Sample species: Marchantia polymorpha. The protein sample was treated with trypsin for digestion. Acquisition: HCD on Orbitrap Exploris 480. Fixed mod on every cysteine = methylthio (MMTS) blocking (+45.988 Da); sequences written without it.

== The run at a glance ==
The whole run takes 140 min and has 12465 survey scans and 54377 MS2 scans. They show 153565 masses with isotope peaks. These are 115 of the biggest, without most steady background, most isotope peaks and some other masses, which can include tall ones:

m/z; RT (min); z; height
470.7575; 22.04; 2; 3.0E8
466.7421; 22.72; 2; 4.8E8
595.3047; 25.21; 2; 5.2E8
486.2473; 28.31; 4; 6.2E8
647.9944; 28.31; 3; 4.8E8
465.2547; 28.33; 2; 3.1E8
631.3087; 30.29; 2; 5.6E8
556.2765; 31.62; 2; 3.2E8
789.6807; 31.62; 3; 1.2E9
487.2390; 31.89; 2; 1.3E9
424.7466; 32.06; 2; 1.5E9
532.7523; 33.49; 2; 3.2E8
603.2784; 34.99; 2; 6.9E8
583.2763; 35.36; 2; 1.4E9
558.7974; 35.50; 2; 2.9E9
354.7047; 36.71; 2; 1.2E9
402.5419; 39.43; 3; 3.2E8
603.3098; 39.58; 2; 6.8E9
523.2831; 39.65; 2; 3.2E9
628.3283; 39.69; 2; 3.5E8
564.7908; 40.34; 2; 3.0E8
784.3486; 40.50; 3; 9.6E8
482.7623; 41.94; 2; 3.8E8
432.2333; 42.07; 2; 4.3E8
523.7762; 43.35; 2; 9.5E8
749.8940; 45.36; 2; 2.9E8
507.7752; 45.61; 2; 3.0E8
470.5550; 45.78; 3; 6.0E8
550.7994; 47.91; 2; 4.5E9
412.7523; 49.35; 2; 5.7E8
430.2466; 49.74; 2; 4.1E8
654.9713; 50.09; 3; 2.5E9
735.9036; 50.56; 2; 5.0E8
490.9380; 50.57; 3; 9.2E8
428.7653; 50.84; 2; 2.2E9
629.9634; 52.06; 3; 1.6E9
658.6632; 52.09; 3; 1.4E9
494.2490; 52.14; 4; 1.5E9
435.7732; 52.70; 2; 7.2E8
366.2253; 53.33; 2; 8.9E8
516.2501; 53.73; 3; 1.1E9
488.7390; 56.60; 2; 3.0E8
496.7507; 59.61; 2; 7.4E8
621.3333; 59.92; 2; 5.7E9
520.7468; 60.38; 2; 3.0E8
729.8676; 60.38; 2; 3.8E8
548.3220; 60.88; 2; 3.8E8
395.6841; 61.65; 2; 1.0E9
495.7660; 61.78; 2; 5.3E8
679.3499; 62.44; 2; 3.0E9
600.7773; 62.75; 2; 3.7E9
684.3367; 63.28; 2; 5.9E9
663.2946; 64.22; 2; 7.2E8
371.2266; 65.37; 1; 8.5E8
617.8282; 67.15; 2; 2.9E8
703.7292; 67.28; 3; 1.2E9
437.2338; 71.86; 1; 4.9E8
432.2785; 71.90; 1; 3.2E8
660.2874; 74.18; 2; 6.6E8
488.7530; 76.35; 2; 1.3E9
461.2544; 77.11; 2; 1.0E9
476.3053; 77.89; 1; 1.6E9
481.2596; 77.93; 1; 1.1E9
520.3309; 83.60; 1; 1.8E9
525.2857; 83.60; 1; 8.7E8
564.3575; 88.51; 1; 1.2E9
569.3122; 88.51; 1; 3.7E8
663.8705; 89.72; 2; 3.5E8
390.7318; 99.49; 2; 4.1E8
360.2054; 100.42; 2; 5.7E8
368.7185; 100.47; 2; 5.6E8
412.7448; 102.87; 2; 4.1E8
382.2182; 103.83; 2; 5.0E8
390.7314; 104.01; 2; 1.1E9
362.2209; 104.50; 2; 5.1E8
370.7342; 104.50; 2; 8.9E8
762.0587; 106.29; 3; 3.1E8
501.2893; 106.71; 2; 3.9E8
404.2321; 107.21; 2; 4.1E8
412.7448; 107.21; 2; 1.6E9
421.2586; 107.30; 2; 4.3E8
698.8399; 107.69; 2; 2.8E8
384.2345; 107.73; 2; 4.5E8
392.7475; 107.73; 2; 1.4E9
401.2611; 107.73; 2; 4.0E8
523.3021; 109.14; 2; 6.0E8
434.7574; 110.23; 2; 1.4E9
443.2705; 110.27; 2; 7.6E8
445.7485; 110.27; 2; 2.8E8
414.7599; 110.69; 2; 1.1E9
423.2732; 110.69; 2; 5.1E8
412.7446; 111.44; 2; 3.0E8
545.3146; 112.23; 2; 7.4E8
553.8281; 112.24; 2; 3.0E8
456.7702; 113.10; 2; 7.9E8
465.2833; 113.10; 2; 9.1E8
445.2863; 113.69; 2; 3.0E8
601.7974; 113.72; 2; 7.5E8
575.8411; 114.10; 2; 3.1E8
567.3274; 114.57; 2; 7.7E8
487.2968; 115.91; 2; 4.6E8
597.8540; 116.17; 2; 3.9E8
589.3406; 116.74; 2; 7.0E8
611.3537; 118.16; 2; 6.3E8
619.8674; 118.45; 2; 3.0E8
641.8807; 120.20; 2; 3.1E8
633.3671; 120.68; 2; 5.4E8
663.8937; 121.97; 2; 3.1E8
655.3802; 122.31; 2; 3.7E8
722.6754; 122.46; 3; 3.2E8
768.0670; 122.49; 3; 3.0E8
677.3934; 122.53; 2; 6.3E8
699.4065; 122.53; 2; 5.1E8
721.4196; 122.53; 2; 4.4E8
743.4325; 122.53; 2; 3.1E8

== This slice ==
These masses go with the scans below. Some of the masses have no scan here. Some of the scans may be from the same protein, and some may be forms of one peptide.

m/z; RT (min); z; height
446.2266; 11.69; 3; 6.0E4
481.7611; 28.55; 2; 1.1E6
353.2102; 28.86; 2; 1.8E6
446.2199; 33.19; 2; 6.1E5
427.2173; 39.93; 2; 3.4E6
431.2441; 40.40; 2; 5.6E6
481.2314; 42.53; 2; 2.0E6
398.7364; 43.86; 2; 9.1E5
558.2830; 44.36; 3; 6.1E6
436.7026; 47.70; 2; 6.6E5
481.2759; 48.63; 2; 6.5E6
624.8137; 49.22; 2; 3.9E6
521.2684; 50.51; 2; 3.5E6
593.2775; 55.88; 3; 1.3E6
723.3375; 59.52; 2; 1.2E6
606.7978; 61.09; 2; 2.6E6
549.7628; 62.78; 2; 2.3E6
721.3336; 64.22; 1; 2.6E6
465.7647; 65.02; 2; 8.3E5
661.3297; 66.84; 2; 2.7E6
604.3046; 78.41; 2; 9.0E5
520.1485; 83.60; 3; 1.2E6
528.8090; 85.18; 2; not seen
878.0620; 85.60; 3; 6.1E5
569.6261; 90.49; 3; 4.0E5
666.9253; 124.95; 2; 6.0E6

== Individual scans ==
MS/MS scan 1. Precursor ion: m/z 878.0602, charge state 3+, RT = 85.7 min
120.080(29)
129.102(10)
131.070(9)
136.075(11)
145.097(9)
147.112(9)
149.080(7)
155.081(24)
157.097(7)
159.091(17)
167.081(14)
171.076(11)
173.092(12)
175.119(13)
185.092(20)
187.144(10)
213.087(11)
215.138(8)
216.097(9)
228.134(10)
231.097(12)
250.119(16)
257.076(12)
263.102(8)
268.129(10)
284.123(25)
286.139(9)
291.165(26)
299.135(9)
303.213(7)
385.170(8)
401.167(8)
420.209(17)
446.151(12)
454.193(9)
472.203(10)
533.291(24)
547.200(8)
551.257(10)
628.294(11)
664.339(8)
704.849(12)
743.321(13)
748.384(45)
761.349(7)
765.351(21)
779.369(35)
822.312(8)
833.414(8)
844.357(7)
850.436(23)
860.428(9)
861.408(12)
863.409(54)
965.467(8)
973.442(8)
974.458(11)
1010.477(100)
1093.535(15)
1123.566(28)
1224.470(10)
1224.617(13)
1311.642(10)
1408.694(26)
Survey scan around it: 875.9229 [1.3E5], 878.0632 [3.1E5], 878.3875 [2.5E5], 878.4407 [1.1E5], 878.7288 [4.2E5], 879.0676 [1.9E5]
Hits: {"ATETSSTTTNDDPSTLFDSQLEGSK": "99%"}
From: Lipoyl synthase, chloroplastic (LIP1P, A0AAF6ATP4)
Marked peaks:
mz,ion
147.112,y1
291.165,y3
420.209,y4
533.291,y5
748.384,y7
863.409,y8
1010.477,y9
1123.566,y10
1224.617,y11
1311.642,y12
1408.694,y13
704.849,y13^2
173.092,b2
129.102,y1-18
155.081,b2-18
284.123,b3-18
385.170,b4-18
472.203,b5-18
145.097,a2
157.097,PS-28 internal
167.081,PS-18 internal
185.092,PS internal
187.144,TL-28 internal
213.087,DP internal
215.138,TL internal
216.097,TN internal
231.097,TE internal
263.102,FD internal
268.129,PST-18 internal
286.139,PST internal
401.167,DPST internal
446.151,TNDD internal
120.080,imm. F

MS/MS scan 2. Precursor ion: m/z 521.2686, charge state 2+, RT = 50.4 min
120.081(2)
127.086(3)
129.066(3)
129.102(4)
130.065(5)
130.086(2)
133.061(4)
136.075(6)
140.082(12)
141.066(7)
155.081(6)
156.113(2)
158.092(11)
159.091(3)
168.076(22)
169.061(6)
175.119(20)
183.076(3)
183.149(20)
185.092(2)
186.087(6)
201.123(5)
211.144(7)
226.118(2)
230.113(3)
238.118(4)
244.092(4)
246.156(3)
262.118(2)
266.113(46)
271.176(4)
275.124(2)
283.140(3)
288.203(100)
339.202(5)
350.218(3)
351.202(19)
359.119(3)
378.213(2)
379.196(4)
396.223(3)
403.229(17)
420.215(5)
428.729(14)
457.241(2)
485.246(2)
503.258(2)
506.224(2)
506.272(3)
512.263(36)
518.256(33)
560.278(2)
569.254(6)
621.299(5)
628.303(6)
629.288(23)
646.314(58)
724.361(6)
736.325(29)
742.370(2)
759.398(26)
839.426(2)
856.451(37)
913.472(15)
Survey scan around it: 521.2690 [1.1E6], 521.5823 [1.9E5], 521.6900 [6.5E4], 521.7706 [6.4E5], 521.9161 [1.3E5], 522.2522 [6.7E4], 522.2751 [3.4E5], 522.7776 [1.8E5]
Hits: {"QGPLQDDLR": "99%"}
From: Kinesin motor domain-containing protein (AXG93_3789s1140, A0A176WFF7)
Marked peaks:
mz,ion
175.119,y1
288.203,y2
403.229,y3
518.256,y4
646.314,y5
759.398,y6
856.451,y7
428.729,y7^2
913.472,y8
457.241,y8^2
186.087,b2
283.140,b3
396.223,b4
271.176,y2-17
628.303,y5-18
629.288,y5-17
742.370,y6-17
839.426,y7-17
420.215,y7-17^2
168.076,b2-18
169.061,b2-17
266.113,b3-17
378.213,b4-18
379.196,b4-17
506.272,b5-18
621.299,b6-18
736.325,b7-18
158.092,a2
512.263,p-18^2
127.086,GP-28 internal
155.081,GP internal
183.149,PL-28 internal
211.144,PL internal
244.092,QD internal
339.202,PLQ internal
359.119,QDD internal
569.254,PLQDD internal

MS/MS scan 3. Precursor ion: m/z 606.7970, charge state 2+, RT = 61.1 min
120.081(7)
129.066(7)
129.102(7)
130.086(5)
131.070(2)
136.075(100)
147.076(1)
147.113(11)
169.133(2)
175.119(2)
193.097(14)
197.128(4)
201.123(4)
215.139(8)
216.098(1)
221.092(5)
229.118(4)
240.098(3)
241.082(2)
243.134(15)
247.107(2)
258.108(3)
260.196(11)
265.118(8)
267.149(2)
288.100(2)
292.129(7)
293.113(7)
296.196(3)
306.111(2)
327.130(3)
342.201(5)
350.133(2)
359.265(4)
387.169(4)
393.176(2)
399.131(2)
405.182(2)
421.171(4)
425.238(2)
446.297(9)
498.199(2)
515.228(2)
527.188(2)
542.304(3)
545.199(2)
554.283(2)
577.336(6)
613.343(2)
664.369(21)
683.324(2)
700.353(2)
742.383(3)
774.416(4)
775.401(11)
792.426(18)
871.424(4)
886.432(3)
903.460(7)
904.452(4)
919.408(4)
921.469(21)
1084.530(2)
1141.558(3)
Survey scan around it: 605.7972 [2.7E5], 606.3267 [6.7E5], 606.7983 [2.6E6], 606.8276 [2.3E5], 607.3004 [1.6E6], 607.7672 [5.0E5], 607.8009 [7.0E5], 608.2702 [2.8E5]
Hits: {"AGYEQSMSVLK": "99%"}
From: Lipoyl synthase, chloroplastic (LIP1P, A0AAF6ATP4)
Marked peaks:
mz,ion
147.113,y1
260.196,y2
359.265,y3
446.297,y4
577.336,y5
664.369,y6
792.426,y7
921.469,y8
1084.530,y9
1141.558,y10
129.066,b2
292.129,b3
421.171,b4
129.102,y1-18
130.086,y1-17
774.416,y7-18
775.401,y7-17
903.460,y8-18
393.176,a4
193.097,GY-28 internal
216.098,QS internal
221.092,GY internal
240.098,EQ-18 internal
258.108,EQ internal
265.118,YE-28 internal
288.100,SMS-18 internal
293.113,YE internal
306.111,SMS internal
350.133,GYE internal
405.182,SMSV internal
136.075,imm. Y

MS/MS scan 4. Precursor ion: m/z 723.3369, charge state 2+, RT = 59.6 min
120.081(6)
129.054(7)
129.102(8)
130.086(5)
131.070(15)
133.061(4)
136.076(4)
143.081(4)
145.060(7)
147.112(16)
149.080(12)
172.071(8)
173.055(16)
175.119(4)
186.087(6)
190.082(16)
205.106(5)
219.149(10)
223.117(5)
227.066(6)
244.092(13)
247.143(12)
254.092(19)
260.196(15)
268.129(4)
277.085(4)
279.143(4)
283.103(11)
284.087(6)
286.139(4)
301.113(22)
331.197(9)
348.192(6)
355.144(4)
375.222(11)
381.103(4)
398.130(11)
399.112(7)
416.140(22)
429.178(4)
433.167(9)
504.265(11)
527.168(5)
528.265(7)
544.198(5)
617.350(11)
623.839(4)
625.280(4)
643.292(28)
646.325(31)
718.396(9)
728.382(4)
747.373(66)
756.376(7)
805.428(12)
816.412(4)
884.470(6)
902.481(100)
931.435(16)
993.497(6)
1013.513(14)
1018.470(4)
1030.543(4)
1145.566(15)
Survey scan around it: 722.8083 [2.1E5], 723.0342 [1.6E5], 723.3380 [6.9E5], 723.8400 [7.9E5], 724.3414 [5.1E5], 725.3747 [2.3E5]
Hits: {"DGQDQPSTLEDIK": "99%"}
From: Kinesin motor domain-containing protein (AXG93_3789s1140, A0A176WFF7)
Marked peaks:
mz,ion
147.112,y1
260.196,y2
375.222,y3
504.265,y4
617.350,y5
718.396,y6
805.428,y7
902.481,y8
1030.543,y9
1145.566,y10
173.055,b2
301.113,b3
416.140,b4
544.198,b5
129.102,y1-18
130.086,y1-17
884.470,y8-18
1013.513,y9-17
283.103,b3-18
284.087,b3-17
398.130,b4-18
399.112,b4-17
527.168,b5-17
145.060,a2
186.087,GQ internal
244.092,QD internal
268.129,PST-18 internal
286.139,PST internal
528.265,PSTLE internal
643.292,PSTLED internal

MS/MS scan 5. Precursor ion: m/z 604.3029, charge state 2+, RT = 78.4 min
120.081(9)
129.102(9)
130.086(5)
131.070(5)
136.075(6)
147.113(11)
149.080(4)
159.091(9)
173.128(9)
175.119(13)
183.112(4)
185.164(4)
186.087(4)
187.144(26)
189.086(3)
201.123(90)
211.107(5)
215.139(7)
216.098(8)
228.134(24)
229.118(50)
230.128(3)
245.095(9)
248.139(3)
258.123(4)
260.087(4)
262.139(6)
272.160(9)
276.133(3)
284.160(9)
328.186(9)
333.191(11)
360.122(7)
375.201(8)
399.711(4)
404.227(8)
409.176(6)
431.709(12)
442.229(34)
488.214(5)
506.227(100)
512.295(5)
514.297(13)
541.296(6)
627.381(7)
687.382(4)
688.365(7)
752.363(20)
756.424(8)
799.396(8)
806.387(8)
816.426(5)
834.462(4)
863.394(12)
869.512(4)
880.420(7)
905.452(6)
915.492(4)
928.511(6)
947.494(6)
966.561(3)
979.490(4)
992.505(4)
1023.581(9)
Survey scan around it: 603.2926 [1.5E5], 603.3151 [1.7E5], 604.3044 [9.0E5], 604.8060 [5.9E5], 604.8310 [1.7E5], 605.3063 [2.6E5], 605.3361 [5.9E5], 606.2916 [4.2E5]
Hits: {"DIVQFVPM[Oxidation]DK": "99%"}
From: C2 domain-containing protein (AXG93_4332s1260, A0A176W2E8)
Marked peaks:
mz,ion
147.113,y1
262.139,y2
409.176,y3
506.227,y4
752.363,y6
880.420,y7
979.490,y8
229.118,b2
328.186,b3
129.102,y1-18
130.086,y1-17
442.229,y4-64
488.214,y4-18
541.296,y5-64
688.365,y6-64
816.426,y7-64
863.394,y7-17
431.709,y7-18^2
915.492,y8-64
211.107,b2-18
201.123,a2
228.134,VQ internal
245.095,PM[Oxidation] internal
248.139,QF-28 internal
276.133,QF internal
360.122,PM[Oxidation]D internal
375.201,VQF internal
120.081,imm. F

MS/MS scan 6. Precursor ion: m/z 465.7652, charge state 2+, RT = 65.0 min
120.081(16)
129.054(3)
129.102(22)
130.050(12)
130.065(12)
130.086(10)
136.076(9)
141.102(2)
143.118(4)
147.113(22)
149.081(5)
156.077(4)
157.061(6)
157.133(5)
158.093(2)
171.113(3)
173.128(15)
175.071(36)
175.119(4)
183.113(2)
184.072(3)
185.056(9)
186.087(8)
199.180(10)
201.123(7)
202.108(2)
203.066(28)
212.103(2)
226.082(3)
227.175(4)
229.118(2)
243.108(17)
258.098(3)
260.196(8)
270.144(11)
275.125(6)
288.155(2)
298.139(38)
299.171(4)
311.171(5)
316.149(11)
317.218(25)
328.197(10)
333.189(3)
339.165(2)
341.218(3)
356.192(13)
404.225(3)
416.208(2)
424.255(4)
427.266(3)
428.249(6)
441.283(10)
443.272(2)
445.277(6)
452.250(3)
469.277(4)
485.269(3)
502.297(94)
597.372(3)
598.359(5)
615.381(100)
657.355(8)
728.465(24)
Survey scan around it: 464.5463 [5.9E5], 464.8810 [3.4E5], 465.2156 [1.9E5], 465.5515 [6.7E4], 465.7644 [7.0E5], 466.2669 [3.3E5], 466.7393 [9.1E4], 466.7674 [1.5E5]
Hits: {"DSLLGQGLK": "99%"}
From: DUF7798 domain-containing protein (AXG93_2651s1210, A0A176WKM9)
Marked peaks:
mz,ion
147.113,y1
260.196,y2
317.218,y3
445.277,y4
502.297,y5
615.381,y6
728.465,y7
203.066,b2
316.149,b3
129.102,y1-18
130.086,y1-17
427.266,y4-18
428.249,y4-17
485.269,y5-17
598.359,y6-17
185.056,b2-18
298.139,b3-18
175.071,a2
288.155,a3
143.118,LG-28 internal
158.093,GQ-28 internal
171.113,LG internal
173.128,SL-28 internal
183.113,SL-18 internal
186.087,GQ internal
199.180,LL-28 internal
201.123,SL internal
227.175,LL internal
243.108,GQG internal
299.171,LGQ internal
356.192,LGQG internal

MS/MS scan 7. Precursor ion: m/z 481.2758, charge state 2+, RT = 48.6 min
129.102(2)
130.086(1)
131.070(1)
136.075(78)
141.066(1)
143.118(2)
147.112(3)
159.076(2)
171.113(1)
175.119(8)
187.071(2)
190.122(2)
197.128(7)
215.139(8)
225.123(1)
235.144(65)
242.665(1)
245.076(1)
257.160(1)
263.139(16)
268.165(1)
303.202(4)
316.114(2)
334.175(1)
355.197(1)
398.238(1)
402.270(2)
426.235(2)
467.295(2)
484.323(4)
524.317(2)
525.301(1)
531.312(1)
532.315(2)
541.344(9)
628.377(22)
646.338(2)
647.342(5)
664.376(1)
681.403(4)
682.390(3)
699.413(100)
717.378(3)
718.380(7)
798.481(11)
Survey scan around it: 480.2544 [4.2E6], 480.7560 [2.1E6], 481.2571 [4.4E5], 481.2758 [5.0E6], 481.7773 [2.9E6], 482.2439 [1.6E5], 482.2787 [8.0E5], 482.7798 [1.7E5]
Hits: {"YVASGPLVR": "99%"}
From: Lipoyl synthase, chloroplastic (LIP1P, A0AAF6ATP4)
Marked peaks:
mz,ion
175.119,y1
484.323,y4
242.665,y4^2
541.344,y5
628.377,y6
699.413,y7
798.481,y8
263.139,b2
334.175,b3
257.160,y2-17
467.295,y4-17
524.317,y5-17
681.403,y7-18
682.390,y7-17
235.144,a2
141.066,AS-18 internal
143.118,VA-28 internal
159.076,AS internal
171.113,VA internal
268.165,GPL internal
355.197,SGPL internal
136.075,imm. Y
Probably mixed in: ELADEVGVK/2 at m/z 480.25, with y1 147.112, y3 303.202, y4 402.270, y5 531.312, y6 646.338, y7 717.378

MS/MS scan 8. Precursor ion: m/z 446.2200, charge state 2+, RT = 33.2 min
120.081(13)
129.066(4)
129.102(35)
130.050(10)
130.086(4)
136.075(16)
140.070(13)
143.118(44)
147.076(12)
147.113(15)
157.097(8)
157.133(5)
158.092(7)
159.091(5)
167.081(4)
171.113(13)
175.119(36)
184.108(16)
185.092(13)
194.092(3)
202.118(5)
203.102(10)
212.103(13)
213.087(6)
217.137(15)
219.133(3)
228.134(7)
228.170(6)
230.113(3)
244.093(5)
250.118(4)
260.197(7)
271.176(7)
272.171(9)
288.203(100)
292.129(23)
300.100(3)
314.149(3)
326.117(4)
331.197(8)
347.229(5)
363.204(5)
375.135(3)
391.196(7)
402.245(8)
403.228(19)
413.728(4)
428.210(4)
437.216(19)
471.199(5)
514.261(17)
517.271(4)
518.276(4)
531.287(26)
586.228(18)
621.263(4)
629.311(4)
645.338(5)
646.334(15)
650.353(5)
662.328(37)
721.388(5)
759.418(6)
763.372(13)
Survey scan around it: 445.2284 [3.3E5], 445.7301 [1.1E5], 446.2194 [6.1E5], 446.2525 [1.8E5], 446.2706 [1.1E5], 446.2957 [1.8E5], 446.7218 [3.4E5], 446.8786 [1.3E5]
Hits: {"QTMQDLR": "99%"}
From: Lipoyl synthase, chloroplastic (LIP1P, A0AAF6ATP4)
Marked peaks:
mz,ion
175.119,y1
288.203,y2
403.228,y3
531.287,y4
662.328,y5
763.372,y6
230.113,b2
158.092,y1-17
271.176,y2-17
514.261,y4-17
212.103,b2-18
213.087,b2-17
471.199,b4-18
586.228,b5-18
202.118,a2
437.216,p-18^2
244.093,QD internal
375.135,MQD internal

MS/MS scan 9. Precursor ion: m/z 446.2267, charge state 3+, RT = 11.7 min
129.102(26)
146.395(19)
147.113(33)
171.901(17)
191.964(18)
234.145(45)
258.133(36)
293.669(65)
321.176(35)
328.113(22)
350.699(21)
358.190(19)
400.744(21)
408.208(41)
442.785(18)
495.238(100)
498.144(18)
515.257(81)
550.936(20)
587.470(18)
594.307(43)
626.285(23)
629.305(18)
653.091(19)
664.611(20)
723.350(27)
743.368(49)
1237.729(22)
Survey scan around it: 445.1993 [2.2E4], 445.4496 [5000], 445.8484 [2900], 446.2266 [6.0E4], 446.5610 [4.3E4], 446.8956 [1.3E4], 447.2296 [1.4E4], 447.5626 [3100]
Hits: {"RKDDVEVSSSSK": "99%"}
From: CW-type domain-containing protein (AXG93_1593s1020, A0A176WMP6)
Marked peaks:
mz,ion
147.113,y1
234.145,y2
321.176,y3
408.208,y4
495.238,y5
594.307,y6
723.350,y7
515.257,b4
258.133,b4^2
743.368,b6
129.102,y1-18

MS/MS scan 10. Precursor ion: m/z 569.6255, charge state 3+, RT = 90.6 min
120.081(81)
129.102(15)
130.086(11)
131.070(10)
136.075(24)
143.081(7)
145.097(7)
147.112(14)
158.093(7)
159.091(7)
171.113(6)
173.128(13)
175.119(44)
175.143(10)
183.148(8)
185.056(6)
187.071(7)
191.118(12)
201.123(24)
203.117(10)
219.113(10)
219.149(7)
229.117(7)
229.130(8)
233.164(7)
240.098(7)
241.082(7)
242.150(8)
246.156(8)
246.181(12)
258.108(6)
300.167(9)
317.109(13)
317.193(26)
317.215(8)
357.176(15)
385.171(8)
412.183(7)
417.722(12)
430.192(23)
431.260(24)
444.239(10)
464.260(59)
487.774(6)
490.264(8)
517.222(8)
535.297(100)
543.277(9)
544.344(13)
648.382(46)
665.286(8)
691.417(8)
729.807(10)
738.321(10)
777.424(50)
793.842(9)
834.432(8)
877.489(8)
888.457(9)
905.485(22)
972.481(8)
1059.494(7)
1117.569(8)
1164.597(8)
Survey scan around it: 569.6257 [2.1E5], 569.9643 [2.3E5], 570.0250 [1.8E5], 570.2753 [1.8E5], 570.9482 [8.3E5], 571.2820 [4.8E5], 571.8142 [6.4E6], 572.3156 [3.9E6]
Hits: {"LSNDLSTAQELAFAAR": "99%"}
From: Kinesin motor domain-containing protein (AXG93_3789s1140, A0A176WFF7)
Marked peaks:
mz,ion
175.119,y1
246.156,y2
317.193,y3
464.260,y4
535.297,y5
648.382,y6
777.424,y7
905.485,y8
1164.597,y11
201.123,b2
430.192,b4
543.277,b5
1059.494,b10
158.093,y1-17
229.130,y2-17
300.167,y3-17
888.457,y8-17
444.239,y8-18^2
412.183,b4-18
173.128,a2
143.081,AA internal
191.118,AF-28 internal
219.113,AF internal
229.117,DL internal
240.098,QE-18 internal
258.108,QE internal
317.109,SND internal
120.081,imm. F

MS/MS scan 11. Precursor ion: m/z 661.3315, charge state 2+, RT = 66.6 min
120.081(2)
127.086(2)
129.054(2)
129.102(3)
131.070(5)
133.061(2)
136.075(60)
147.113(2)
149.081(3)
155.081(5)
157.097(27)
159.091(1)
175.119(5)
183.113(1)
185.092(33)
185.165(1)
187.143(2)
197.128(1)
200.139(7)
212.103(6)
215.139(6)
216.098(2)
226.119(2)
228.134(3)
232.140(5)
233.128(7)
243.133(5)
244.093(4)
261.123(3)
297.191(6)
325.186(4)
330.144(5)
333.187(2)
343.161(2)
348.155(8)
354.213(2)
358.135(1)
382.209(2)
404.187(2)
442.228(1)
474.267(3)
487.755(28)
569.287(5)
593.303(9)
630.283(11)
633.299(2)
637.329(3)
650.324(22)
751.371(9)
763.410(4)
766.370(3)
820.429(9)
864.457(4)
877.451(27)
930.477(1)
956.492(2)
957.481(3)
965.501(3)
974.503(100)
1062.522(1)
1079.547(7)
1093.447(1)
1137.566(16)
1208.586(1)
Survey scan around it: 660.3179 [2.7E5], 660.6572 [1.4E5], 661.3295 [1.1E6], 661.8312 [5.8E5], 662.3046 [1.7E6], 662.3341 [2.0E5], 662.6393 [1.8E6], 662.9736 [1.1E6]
Hits: {"SPYPGGLGPYTGR": "99%"}
From: Lipoyl synthase, chloroplastic (LIP1P, A0AAF6ATP4)
Marked peaks:
mz,ion
175.119,y1
232.140,y2
333.187,y3
593.303,y5
650.324,y6
763.410,y7
382.209,y7^2
820.429,y8
877.451,y9
974.503,y10
487.755,y10^2
1137.566,y11
569.287,y11^2
185.092,b2
348.155,b3
633.299,y6-17
956.492,y10-18
957.481,y10-17
330.144,b3-18
157.097,a2
127.086,PG-28 internal
155.081,PG internal
212.103,PGG internal
228.134,GGL internal
233.128,PY-28 internal
261.123,PY internal
325.186,PGGL internal
136.075,imm. Y

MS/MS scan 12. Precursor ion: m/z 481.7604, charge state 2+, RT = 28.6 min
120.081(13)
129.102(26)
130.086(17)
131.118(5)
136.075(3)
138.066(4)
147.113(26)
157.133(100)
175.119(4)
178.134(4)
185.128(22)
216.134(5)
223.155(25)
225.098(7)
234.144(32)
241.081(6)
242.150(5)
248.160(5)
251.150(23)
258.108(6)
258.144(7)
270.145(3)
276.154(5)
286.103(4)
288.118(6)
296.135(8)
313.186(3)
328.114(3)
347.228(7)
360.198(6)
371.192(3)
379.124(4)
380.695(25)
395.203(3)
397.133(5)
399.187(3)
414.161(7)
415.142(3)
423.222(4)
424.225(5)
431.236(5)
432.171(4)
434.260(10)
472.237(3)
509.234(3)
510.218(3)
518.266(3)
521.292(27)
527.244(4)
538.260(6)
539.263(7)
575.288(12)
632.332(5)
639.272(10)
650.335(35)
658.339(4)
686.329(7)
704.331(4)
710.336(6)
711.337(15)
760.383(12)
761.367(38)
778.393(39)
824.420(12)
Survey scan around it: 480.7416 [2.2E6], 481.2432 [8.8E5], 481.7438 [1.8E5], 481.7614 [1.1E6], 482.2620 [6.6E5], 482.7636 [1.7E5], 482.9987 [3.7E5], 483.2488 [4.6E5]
Hits: {"ALQESSISK": "99%"}
From: DUF7798 domain-containing protein (AXG93_2651s1210, A0A176WKM9)
Marked peaks:
mz,ion
147.113,y1
234.144,y2
347.228,y3
434.260,y4
521.292,y5
650.335,y6
778.393,y7
185.128,b2
313.186,b3
129.102,y1-18
130.086,y1-17
216.134,y2-18
760.383,y7-18
761.367,y7-17
380.695,y7-18^2
157.133,a2
242.150,LQ internal
258.108,QE internal
371.192,LQE internal
432.171,QESS internal
Probably mixed in: SHAVEDVEGSAGQR/3 at m/z 481.23, with y1 175.119, b2 225.098, b3 296.135, y3 360.198, b4 395.203, y4 431.236, y5 518.266, y6 575.288, b6 639.272, y7 704.331

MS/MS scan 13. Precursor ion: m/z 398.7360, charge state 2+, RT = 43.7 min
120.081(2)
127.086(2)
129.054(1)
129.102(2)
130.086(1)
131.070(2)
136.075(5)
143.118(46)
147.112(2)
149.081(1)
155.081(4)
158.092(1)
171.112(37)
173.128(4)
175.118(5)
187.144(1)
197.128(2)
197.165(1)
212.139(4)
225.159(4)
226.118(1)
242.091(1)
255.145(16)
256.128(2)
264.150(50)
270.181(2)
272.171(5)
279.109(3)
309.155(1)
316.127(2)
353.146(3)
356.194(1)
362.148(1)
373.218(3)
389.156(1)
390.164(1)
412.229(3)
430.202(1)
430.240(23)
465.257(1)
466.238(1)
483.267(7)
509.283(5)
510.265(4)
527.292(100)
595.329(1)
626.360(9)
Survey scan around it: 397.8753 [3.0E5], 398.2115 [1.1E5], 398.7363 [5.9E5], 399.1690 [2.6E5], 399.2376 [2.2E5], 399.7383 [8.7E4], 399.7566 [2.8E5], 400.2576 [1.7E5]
Hits: {"GIVPGTPR": "99%"}
From: C2 domain-containing protein (AXG93_4332s1260, A0A176W2E8)
Marked peaks:
mz,ion
175.118,y1
272.171,y2
373.218,y3
430.240,y4
527.292,y5
264.150,y5^2
626.360,y6
171.112,b2
270.181,b3
158.092,y1-17
255.145,y2-17
356.194,y3-17
412.229,y4-18
509.283,y5-18
510.265,y5-17
143.118,a2
127.086,PG-28 internal
155.081,PG internal
197.128,VP internal
256.128,PGT internal

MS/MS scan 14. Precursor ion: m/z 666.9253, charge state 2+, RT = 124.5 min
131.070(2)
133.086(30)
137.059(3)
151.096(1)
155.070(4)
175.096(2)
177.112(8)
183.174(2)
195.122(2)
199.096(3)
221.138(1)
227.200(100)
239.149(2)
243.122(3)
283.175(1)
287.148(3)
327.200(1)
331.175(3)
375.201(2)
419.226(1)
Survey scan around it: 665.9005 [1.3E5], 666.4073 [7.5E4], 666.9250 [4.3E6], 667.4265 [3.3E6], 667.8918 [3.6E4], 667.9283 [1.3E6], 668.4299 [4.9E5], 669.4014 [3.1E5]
Hits: unidentified

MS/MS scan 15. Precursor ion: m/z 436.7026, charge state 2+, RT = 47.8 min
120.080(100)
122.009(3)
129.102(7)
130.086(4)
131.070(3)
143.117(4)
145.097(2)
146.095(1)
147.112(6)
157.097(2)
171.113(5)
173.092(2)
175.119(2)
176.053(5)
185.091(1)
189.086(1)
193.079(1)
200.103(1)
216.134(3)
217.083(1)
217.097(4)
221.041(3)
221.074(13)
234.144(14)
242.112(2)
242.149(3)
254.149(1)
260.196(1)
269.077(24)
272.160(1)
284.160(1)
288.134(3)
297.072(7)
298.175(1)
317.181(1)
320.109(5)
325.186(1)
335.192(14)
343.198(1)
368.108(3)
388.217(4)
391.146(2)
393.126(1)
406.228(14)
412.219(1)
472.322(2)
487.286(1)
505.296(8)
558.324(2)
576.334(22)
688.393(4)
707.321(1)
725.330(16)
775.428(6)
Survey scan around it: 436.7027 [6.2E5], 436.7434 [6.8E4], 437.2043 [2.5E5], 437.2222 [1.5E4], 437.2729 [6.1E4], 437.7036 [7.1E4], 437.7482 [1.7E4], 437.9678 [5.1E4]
Hits: {"FCAVATSK": "99%"}
From: Lipoyl synthase, chloroplastic (LIP1P, A0AAF6ATP4)
Marked peaks:
mz,ion
147.112,y1
234.144,y2
335.192,y3
406.228,y4
505.296,y5
576.334,y6
725.330,y7
297.072,b2
368.108,b3
129.102,y1-18
130.086,y1-17
216.134,y2-18
317.181,y3-18
388.217,y4-18
487.286,y5-18
558.324,y6-18
707.321,y7-18
269.077,a2
143.117,AV-28 internal
145.097,AT-28 internal
171.113,AV internal
173.092,AT internal
189.086,TS internal
221.041,CA internal
242.149,AVA internal
254.149,VAT-18 internal
272.160,VAT internal
320.109,CAV internal
343.198,AVAT internal
391.146,CAVA internal
120.080,imm. F

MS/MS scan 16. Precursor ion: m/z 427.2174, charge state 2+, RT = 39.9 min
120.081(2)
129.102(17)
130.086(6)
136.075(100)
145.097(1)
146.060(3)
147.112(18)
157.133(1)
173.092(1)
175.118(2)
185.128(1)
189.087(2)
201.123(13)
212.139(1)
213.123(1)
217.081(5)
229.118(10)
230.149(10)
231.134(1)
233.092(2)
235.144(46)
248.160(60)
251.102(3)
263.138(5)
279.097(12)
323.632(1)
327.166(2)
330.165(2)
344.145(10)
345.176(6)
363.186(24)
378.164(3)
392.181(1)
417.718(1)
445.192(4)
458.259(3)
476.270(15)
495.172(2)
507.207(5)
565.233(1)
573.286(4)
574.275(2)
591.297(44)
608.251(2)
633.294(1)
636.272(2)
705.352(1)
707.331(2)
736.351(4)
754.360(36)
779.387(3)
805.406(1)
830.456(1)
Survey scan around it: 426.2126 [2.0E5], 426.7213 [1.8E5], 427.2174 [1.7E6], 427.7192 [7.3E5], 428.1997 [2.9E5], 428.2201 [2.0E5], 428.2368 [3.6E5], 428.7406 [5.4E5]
Hits: {"VYDIDTK": "99%"}
From: C2 domain-containing protein (AXG93_4332s1260, A0A176W2E8)
Marked peaks:
mz,ion
147.112,y1
248.160,y2
363.186,y3
476.270,y4
591.297,y5
754.360,y6
263.138,b2
378.164,b3
129.102,y1-18
130.086,y1-17
230.149,y2-18
231.134,y2-17
345.176,y3-18
458.259,y4-18
573.286,y5-18
574.275,y5-17
736.351,y6-18
235.144,a2
189.087,DT-28 internal
201.123,DI-28 internal
217.081,DT internal
229.118,DI internal
251.102,YD-28 internal
279.097,YD internal
330.165,IDT internal
344.145,DID internal
392.181,YDI internal
445.192,DIDT internal
507.207,YDID internal
136.075,imm. Y

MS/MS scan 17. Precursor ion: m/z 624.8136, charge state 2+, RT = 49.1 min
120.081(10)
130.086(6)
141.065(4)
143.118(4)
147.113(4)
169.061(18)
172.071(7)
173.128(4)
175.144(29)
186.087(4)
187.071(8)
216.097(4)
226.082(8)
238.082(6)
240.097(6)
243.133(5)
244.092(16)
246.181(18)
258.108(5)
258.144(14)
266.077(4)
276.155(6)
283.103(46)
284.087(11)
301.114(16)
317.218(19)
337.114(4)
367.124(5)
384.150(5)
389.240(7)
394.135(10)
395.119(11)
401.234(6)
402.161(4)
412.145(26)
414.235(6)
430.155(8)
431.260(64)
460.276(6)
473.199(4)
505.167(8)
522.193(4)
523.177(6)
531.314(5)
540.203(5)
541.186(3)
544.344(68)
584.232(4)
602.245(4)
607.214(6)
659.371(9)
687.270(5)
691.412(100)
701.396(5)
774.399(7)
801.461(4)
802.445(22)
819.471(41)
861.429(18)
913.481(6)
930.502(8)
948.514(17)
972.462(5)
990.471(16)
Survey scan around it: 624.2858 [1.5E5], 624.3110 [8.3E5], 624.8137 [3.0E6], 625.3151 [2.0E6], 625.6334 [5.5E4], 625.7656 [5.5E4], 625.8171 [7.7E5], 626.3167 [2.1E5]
Hits: {"SGIESDGAAAIEK at M+1": "90%"}
From: DUF7798 domain-containing protein (AXG93_2651s1210, A0A176WKM9)
Marked peaks:
mz,ion
147.113,y1
276.155,y2
389.240,y3
460.276,y4
531.314,y5
659.371,y7
774.399,y8
861.429,y9
990.471,y10
258.144,b3
972.462,b11
130.086,y1-17

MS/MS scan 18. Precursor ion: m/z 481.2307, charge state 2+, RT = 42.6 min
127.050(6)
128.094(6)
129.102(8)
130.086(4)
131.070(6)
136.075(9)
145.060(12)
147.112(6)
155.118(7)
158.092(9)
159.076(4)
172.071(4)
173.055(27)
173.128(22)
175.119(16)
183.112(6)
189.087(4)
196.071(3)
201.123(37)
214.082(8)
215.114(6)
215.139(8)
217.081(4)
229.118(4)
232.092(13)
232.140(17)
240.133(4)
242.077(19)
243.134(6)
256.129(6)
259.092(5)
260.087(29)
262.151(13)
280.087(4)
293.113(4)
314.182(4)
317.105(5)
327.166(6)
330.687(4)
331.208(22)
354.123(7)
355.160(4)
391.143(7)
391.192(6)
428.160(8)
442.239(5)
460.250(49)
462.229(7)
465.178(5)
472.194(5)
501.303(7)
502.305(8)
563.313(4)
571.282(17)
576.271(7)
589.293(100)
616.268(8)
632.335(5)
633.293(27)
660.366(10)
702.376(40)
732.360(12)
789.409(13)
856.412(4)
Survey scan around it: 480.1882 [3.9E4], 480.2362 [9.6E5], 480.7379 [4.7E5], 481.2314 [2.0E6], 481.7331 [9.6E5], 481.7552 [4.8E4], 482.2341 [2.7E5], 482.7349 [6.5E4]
Hits: {"DGSLEEVGR": "99%"}
From: C2 domain-containing protein (AXG93_4332s1260, A0A176W2E8)
Marked peaks:
mz,ion
175.119,y1
232.140,y2
331.208,y3
460.250,y4
589.293,y5
702.376,y6
789.409,y7
173.055,b2
260.087,b3
158.092,y1-17
215.114,y2-17
314.182,y3-17
442.239,y4-18
571.282,y5-18
242.077,b3-18
355.160,b4-18
145.060,a2
232.092,a3
173.128,SL-28 internal
183.112,SL-18 internal
201.123,SL internal
215.139,LE-28 internal
229.118,EV internal
243.134,LE internal
259.092,EE internal

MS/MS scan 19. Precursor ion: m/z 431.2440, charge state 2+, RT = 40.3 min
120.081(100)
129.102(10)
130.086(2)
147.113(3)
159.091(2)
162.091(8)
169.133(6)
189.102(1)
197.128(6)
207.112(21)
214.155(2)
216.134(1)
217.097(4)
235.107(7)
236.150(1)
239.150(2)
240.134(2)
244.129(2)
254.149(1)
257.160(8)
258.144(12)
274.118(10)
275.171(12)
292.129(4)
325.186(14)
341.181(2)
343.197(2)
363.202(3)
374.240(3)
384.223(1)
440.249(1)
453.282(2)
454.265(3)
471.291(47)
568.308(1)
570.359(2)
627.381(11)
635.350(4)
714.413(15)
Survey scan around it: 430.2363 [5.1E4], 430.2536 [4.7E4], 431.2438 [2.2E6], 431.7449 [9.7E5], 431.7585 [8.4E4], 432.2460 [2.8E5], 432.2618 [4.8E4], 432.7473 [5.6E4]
Hits: {"FSGVPVQK": "99%"}
From: C2 domain-containing protein (AXG93_4332s1260, A0A176W2E8)
Marked peaks:
mz,ion
147.113,y1
275.171,y2
374.240,y3
471.291,y4
236.150,y4^2
570.359,y5
627.381,y6
714.413,y7
235.107,b2
292.129,b3
129.102,y1-18
130.086,y1-17
257.160,y2-18
258.144,y2-17
453.282,y4-18
454.265,y4-17
217.097,b2-18
274.118,b3-18
207.112,a2
169.133,VP-28 internal
197.128,VP internal
244.129,SGV internal
254.149,GVP internal
325.186,PVQ internal
341.181,SGVP internal
120.081,imm. F

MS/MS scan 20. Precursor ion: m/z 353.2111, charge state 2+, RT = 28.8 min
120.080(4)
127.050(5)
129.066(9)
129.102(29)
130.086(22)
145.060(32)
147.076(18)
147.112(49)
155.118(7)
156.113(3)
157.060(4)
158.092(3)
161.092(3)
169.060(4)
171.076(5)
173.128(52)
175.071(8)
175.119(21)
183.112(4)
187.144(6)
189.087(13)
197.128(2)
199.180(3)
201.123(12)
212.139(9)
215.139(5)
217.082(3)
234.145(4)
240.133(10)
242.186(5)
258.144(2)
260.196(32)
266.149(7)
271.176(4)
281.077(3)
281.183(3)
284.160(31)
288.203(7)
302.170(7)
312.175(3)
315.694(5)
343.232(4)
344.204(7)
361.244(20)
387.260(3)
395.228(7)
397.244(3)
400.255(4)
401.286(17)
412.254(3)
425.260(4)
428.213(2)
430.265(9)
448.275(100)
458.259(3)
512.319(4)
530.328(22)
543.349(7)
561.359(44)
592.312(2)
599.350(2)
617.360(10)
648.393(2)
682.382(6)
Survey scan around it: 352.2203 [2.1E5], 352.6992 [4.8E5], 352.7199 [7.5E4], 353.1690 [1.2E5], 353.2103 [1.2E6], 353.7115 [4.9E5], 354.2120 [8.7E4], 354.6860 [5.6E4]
Hits: {"GSLSTLK": "99%"}
From: Lipoyl synthase, chloroplastic (LIP1P, A0AAF6ATP4)
Marked peaks:
mz,ion
147.112,y1
260.196,y2
361.244,y3
448.275,y4
561.359,y5
281.183,y5^2
648.393,y6
145.060,b2
258.144,b3
129.102,y1-18
130.086,y1-17
242.186,y2-18
343.232,y3-18
430.265,y4-18
543.349,y5-18
315.694,y6-18^2
127.050,b2-18
240.133,b3-18
428.213,b5-18
344.204,p-18^2
161.092,ST-28 internal
171.076,ST-18 internal
173.128,SL-28 internal
183.112,SL-18 internal
187.144,TL-28 internal
189.087,ST internal
197.128,TL-18 internal
201.123,SL internal
215.139,TL internal
284.160,LST-18 internal
302.170,LST internal

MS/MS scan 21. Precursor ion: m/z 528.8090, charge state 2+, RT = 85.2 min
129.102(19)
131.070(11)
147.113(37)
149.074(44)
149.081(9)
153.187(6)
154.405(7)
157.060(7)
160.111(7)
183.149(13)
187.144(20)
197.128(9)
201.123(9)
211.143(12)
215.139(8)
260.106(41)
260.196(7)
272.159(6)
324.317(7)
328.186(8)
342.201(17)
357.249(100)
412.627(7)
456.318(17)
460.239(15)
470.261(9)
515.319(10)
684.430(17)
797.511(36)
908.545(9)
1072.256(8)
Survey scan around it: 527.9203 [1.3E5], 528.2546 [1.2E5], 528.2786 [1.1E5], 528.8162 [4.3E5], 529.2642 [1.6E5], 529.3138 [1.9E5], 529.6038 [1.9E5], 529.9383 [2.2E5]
Hits: {"MQLDIVPIK": "99%"}
From: Kinesin motor domain-containing protein (AXG93_3789s1140, A0A176WFF7)
Marked peaks:
mz,ion
147.113,y1
260.196,y2
357.249,y3
456.318,y4
684.430,y6
797.511,y7
260.106,b2
129.102,y1-18
908.545,y8-17
183.149,PI-28 internal
197.128,VP internal
211.143,PI internal
328.186,DIV internal
342.201,LDI internal
470.261,QLDI internal

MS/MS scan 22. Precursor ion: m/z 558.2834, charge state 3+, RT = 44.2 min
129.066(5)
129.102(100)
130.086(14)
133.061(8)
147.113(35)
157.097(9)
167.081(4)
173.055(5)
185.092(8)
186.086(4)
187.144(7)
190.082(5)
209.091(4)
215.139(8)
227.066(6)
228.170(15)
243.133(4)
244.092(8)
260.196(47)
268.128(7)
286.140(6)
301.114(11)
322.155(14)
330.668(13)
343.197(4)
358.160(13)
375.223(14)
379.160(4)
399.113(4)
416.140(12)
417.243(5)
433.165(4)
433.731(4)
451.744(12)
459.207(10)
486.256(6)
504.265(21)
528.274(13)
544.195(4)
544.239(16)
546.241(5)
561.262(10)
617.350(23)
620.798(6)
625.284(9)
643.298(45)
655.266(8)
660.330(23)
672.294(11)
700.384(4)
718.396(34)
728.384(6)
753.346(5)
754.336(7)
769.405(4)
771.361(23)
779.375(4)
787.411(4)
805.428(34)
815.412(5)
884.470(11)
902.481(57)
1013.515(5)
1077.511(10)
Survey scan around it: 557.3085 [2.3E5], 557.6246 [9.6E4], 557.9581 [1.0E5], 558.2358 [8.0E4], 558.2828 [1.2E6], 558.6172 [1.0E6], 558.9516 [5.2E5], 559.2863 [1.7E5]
Relative to scan 4, this peptide measures about 227.17 Da heavier. Shared peaks include scan 4's y1, y2, y3, y4, y5, y6, y7 and y8. Shifted by that mass: that scan's b3 to 528.274 (b5 here), b4 to 643.298 (b6 here), b5 to 771.361 (b7 here).
Hits: {"VKDGQDQPSTLEDIK": "99%"}
From: Kinesin motor domain-containing protein (AXG93_3789s1140, A0A176WFF7)
Marked peaks:
mz,ion
147.113,y1
260.196,y2
375.223,y3
504.265,y4
617.350,y5
718.396,y6
805.428,y7
902.481,y8
451.744,y8^2
228.170,b2
343.197,b3
528.274,b5
643.298,b6
322.155,b6^2
771.361,b7
129.102,y1-18
130.086,y1-17
486.256,y4-18
700.384,y6-18
787.411,y7-18
884.470,y8-18
1013.515,y9-17
753.346,b7-18
754.336,b7-17
157.097,PS-28 internal
167.081,PS-18 internal
173.055,DG internal
185.092,PS internal
186.086,GQ internal
187.144,TL-28 internal
215.139,TL internal
243.133,LE internal
244.092,QD internal
268.128,PST-18 internal
286.140,PST internal
301.114,DGQ internal
358.160,LED internal
416.140,DGQD internal
459.207,TLED internal

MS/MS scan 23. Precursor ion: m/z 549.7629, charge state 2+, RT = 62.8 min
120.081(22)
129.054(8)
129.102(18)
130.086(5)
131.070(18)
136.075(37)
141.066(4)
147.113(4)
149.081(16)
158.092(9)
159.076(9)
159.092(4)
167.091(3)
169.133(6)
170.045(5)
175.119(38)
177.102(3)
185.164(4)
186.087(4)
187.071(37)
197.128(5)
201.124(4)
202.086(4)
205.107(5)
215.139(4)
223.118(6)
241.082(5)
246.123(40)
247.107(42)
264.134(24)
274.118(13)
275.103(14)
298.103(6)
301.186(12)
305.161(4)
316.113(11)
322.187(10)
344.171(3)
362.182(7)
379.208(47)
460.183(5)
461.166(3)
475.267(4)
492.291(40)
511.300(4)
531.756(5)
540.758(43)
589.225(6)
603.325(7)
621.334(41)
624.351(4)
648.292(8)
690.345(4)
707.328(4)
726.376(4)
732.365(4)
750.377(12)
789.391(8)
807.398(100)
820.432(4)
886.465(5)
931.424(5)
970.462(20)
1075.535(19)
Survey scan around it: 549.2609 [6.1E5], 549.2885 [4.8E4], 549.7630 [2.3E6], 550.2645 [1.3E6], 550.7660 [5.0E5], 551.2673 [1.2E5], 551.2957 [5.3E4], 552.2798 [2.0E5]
Hits: {"QYGEEIGFR": "99%"}
From: Lipoyl synthase, chloroplastic (LIP1P, A0AAF6ATP4)
Marked peaks:
mz,ion
175.119,y1
322.187,y2
379.208,y3
492.291,y4
621.334,y5
750.377,y6
807.398,y7
970.462,y8
158.092,y1-17
305.161,y2-17
362.182,y3-17
475.267,y4-17
603.325,y5-18
732.365,y6-18
789.391,y7-18
274.118,b2-18
275.103,b2-17
460.183,b4-18
461.166,b4-17
589.225,b5-18
264.134,a2
540.758,p-18^2
159.076,GE-28 internal
187.071,GE internal
298.103,GEE-18 internal
316.113,GEE internal
120.081,imm. F
136.075,imm. Y

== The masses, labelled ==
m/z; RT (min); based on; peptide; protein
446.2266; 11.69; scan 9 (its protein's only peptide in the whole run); RKDDVEVSSSSK; CW-type domain-containing protein (A0A176WMP6) (rests on one peptide)
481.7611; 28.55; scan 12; ALQESSISK; DUF7798 domain-containing protein (A0A176WKM9)
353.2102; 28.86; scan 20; GSLSTLK; LIP1P
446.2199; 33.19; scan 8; QTMQDLR; LIP1P
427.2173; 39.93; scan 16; VYDIDTK; C2 domain-containing protein (A0A176W2E8)
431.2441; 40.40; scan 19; FSGVPVQK; C2 domain-containing protein (A0A176W2E8)
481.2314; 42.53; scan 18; DGSLEEVGR; C2 domain-containing protein (A0A176W2E8)
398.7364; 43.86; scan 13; GIVPGTPR; C2 domain-containing protein (A0A176W2E8)
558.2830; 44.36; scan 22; VKDGQDQPSTLEDIK; Kinesin motor domain-containing protein (A0A176WFF7)
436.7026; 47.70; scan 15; FCAVATSK; LIP1P
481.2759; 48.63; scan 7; YVASGPLVR; LIP1P
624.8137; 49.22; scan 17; SGIESDGAAAIEK at M+1; DUF7798 domain-containing protein (A0A176WKM9)
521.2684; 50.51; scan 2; QGPLQDDLR; Kinesin motor domain-containing protein (A0A176WFF7)
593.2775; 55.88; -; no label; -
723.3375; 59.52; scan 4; DGQDQPSTLEDIK; Kinesin motor domain-containing protein (A0A176WFF7)
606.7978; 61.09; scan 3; AGYEQSMSVLK; LIP1P
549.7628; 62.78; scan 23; QYGEEIGFR; LIP1P
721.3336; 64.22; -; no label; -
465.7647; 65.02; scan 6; DSLLGQGLK; DUF7798 domain-containing protein (A0A176WKM9)
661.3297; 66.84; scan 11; SPYPGGLGPYTGR; LIP1P
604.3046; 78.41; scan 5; DIVQFVPM[Oxidation]DK; C2 domain-containing protein (A0A176W2E8)
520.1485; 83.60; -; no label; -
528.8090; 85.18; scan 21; MQLDIVPIK; Kinesin motor domain-containing protein (A0A176WFF7)
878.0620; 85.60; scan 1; ATETSSTTTNDDPSTLFDSQLEGSK; LIP1P
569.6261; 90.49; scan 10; LSNDLSTAQELAFAAR; Kinesin motor domain-containing protein (A0A176WFF7)
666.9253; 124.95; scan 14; no label; -

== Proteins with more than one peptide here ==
- Scans 1, 3, 7, 8, 11, 15, 20 and 23: 8 peptides of Lipoyl synthase, chloroplastic (LIP1P, A0AAF6ATP4). These scans cover residues 62-99, 124-130, 178-185, 288-298, 326-332 and 368-385 of its 410 residues.
- Scans 2, 4, 10, 21 and 22: 5 peptides of Kinesin motor domain-containing protein (AXG93_3789s1140, A0A176WFF7). These scans cover residues 996-1011, 1131-1139, 1158-1172 and 1256-1264 of its 1335 residues.
- Scans 5, 13, 16, 18 and 19: 5 peptides of C2 domain-containing protein (AXG93_4332s1260, A0A176W2E8). These scans cover residues 77-85, 117-131, 537-546 and 573-580 of its 587 residues.
- Scans 6, 12 and 17: 3 peptides of DUF7798 domain-containing protein (AXG93_2651s1210, A0A176WKM9). These scans cover residues 130-138, 336-344 and 497-509 of its 528 residues.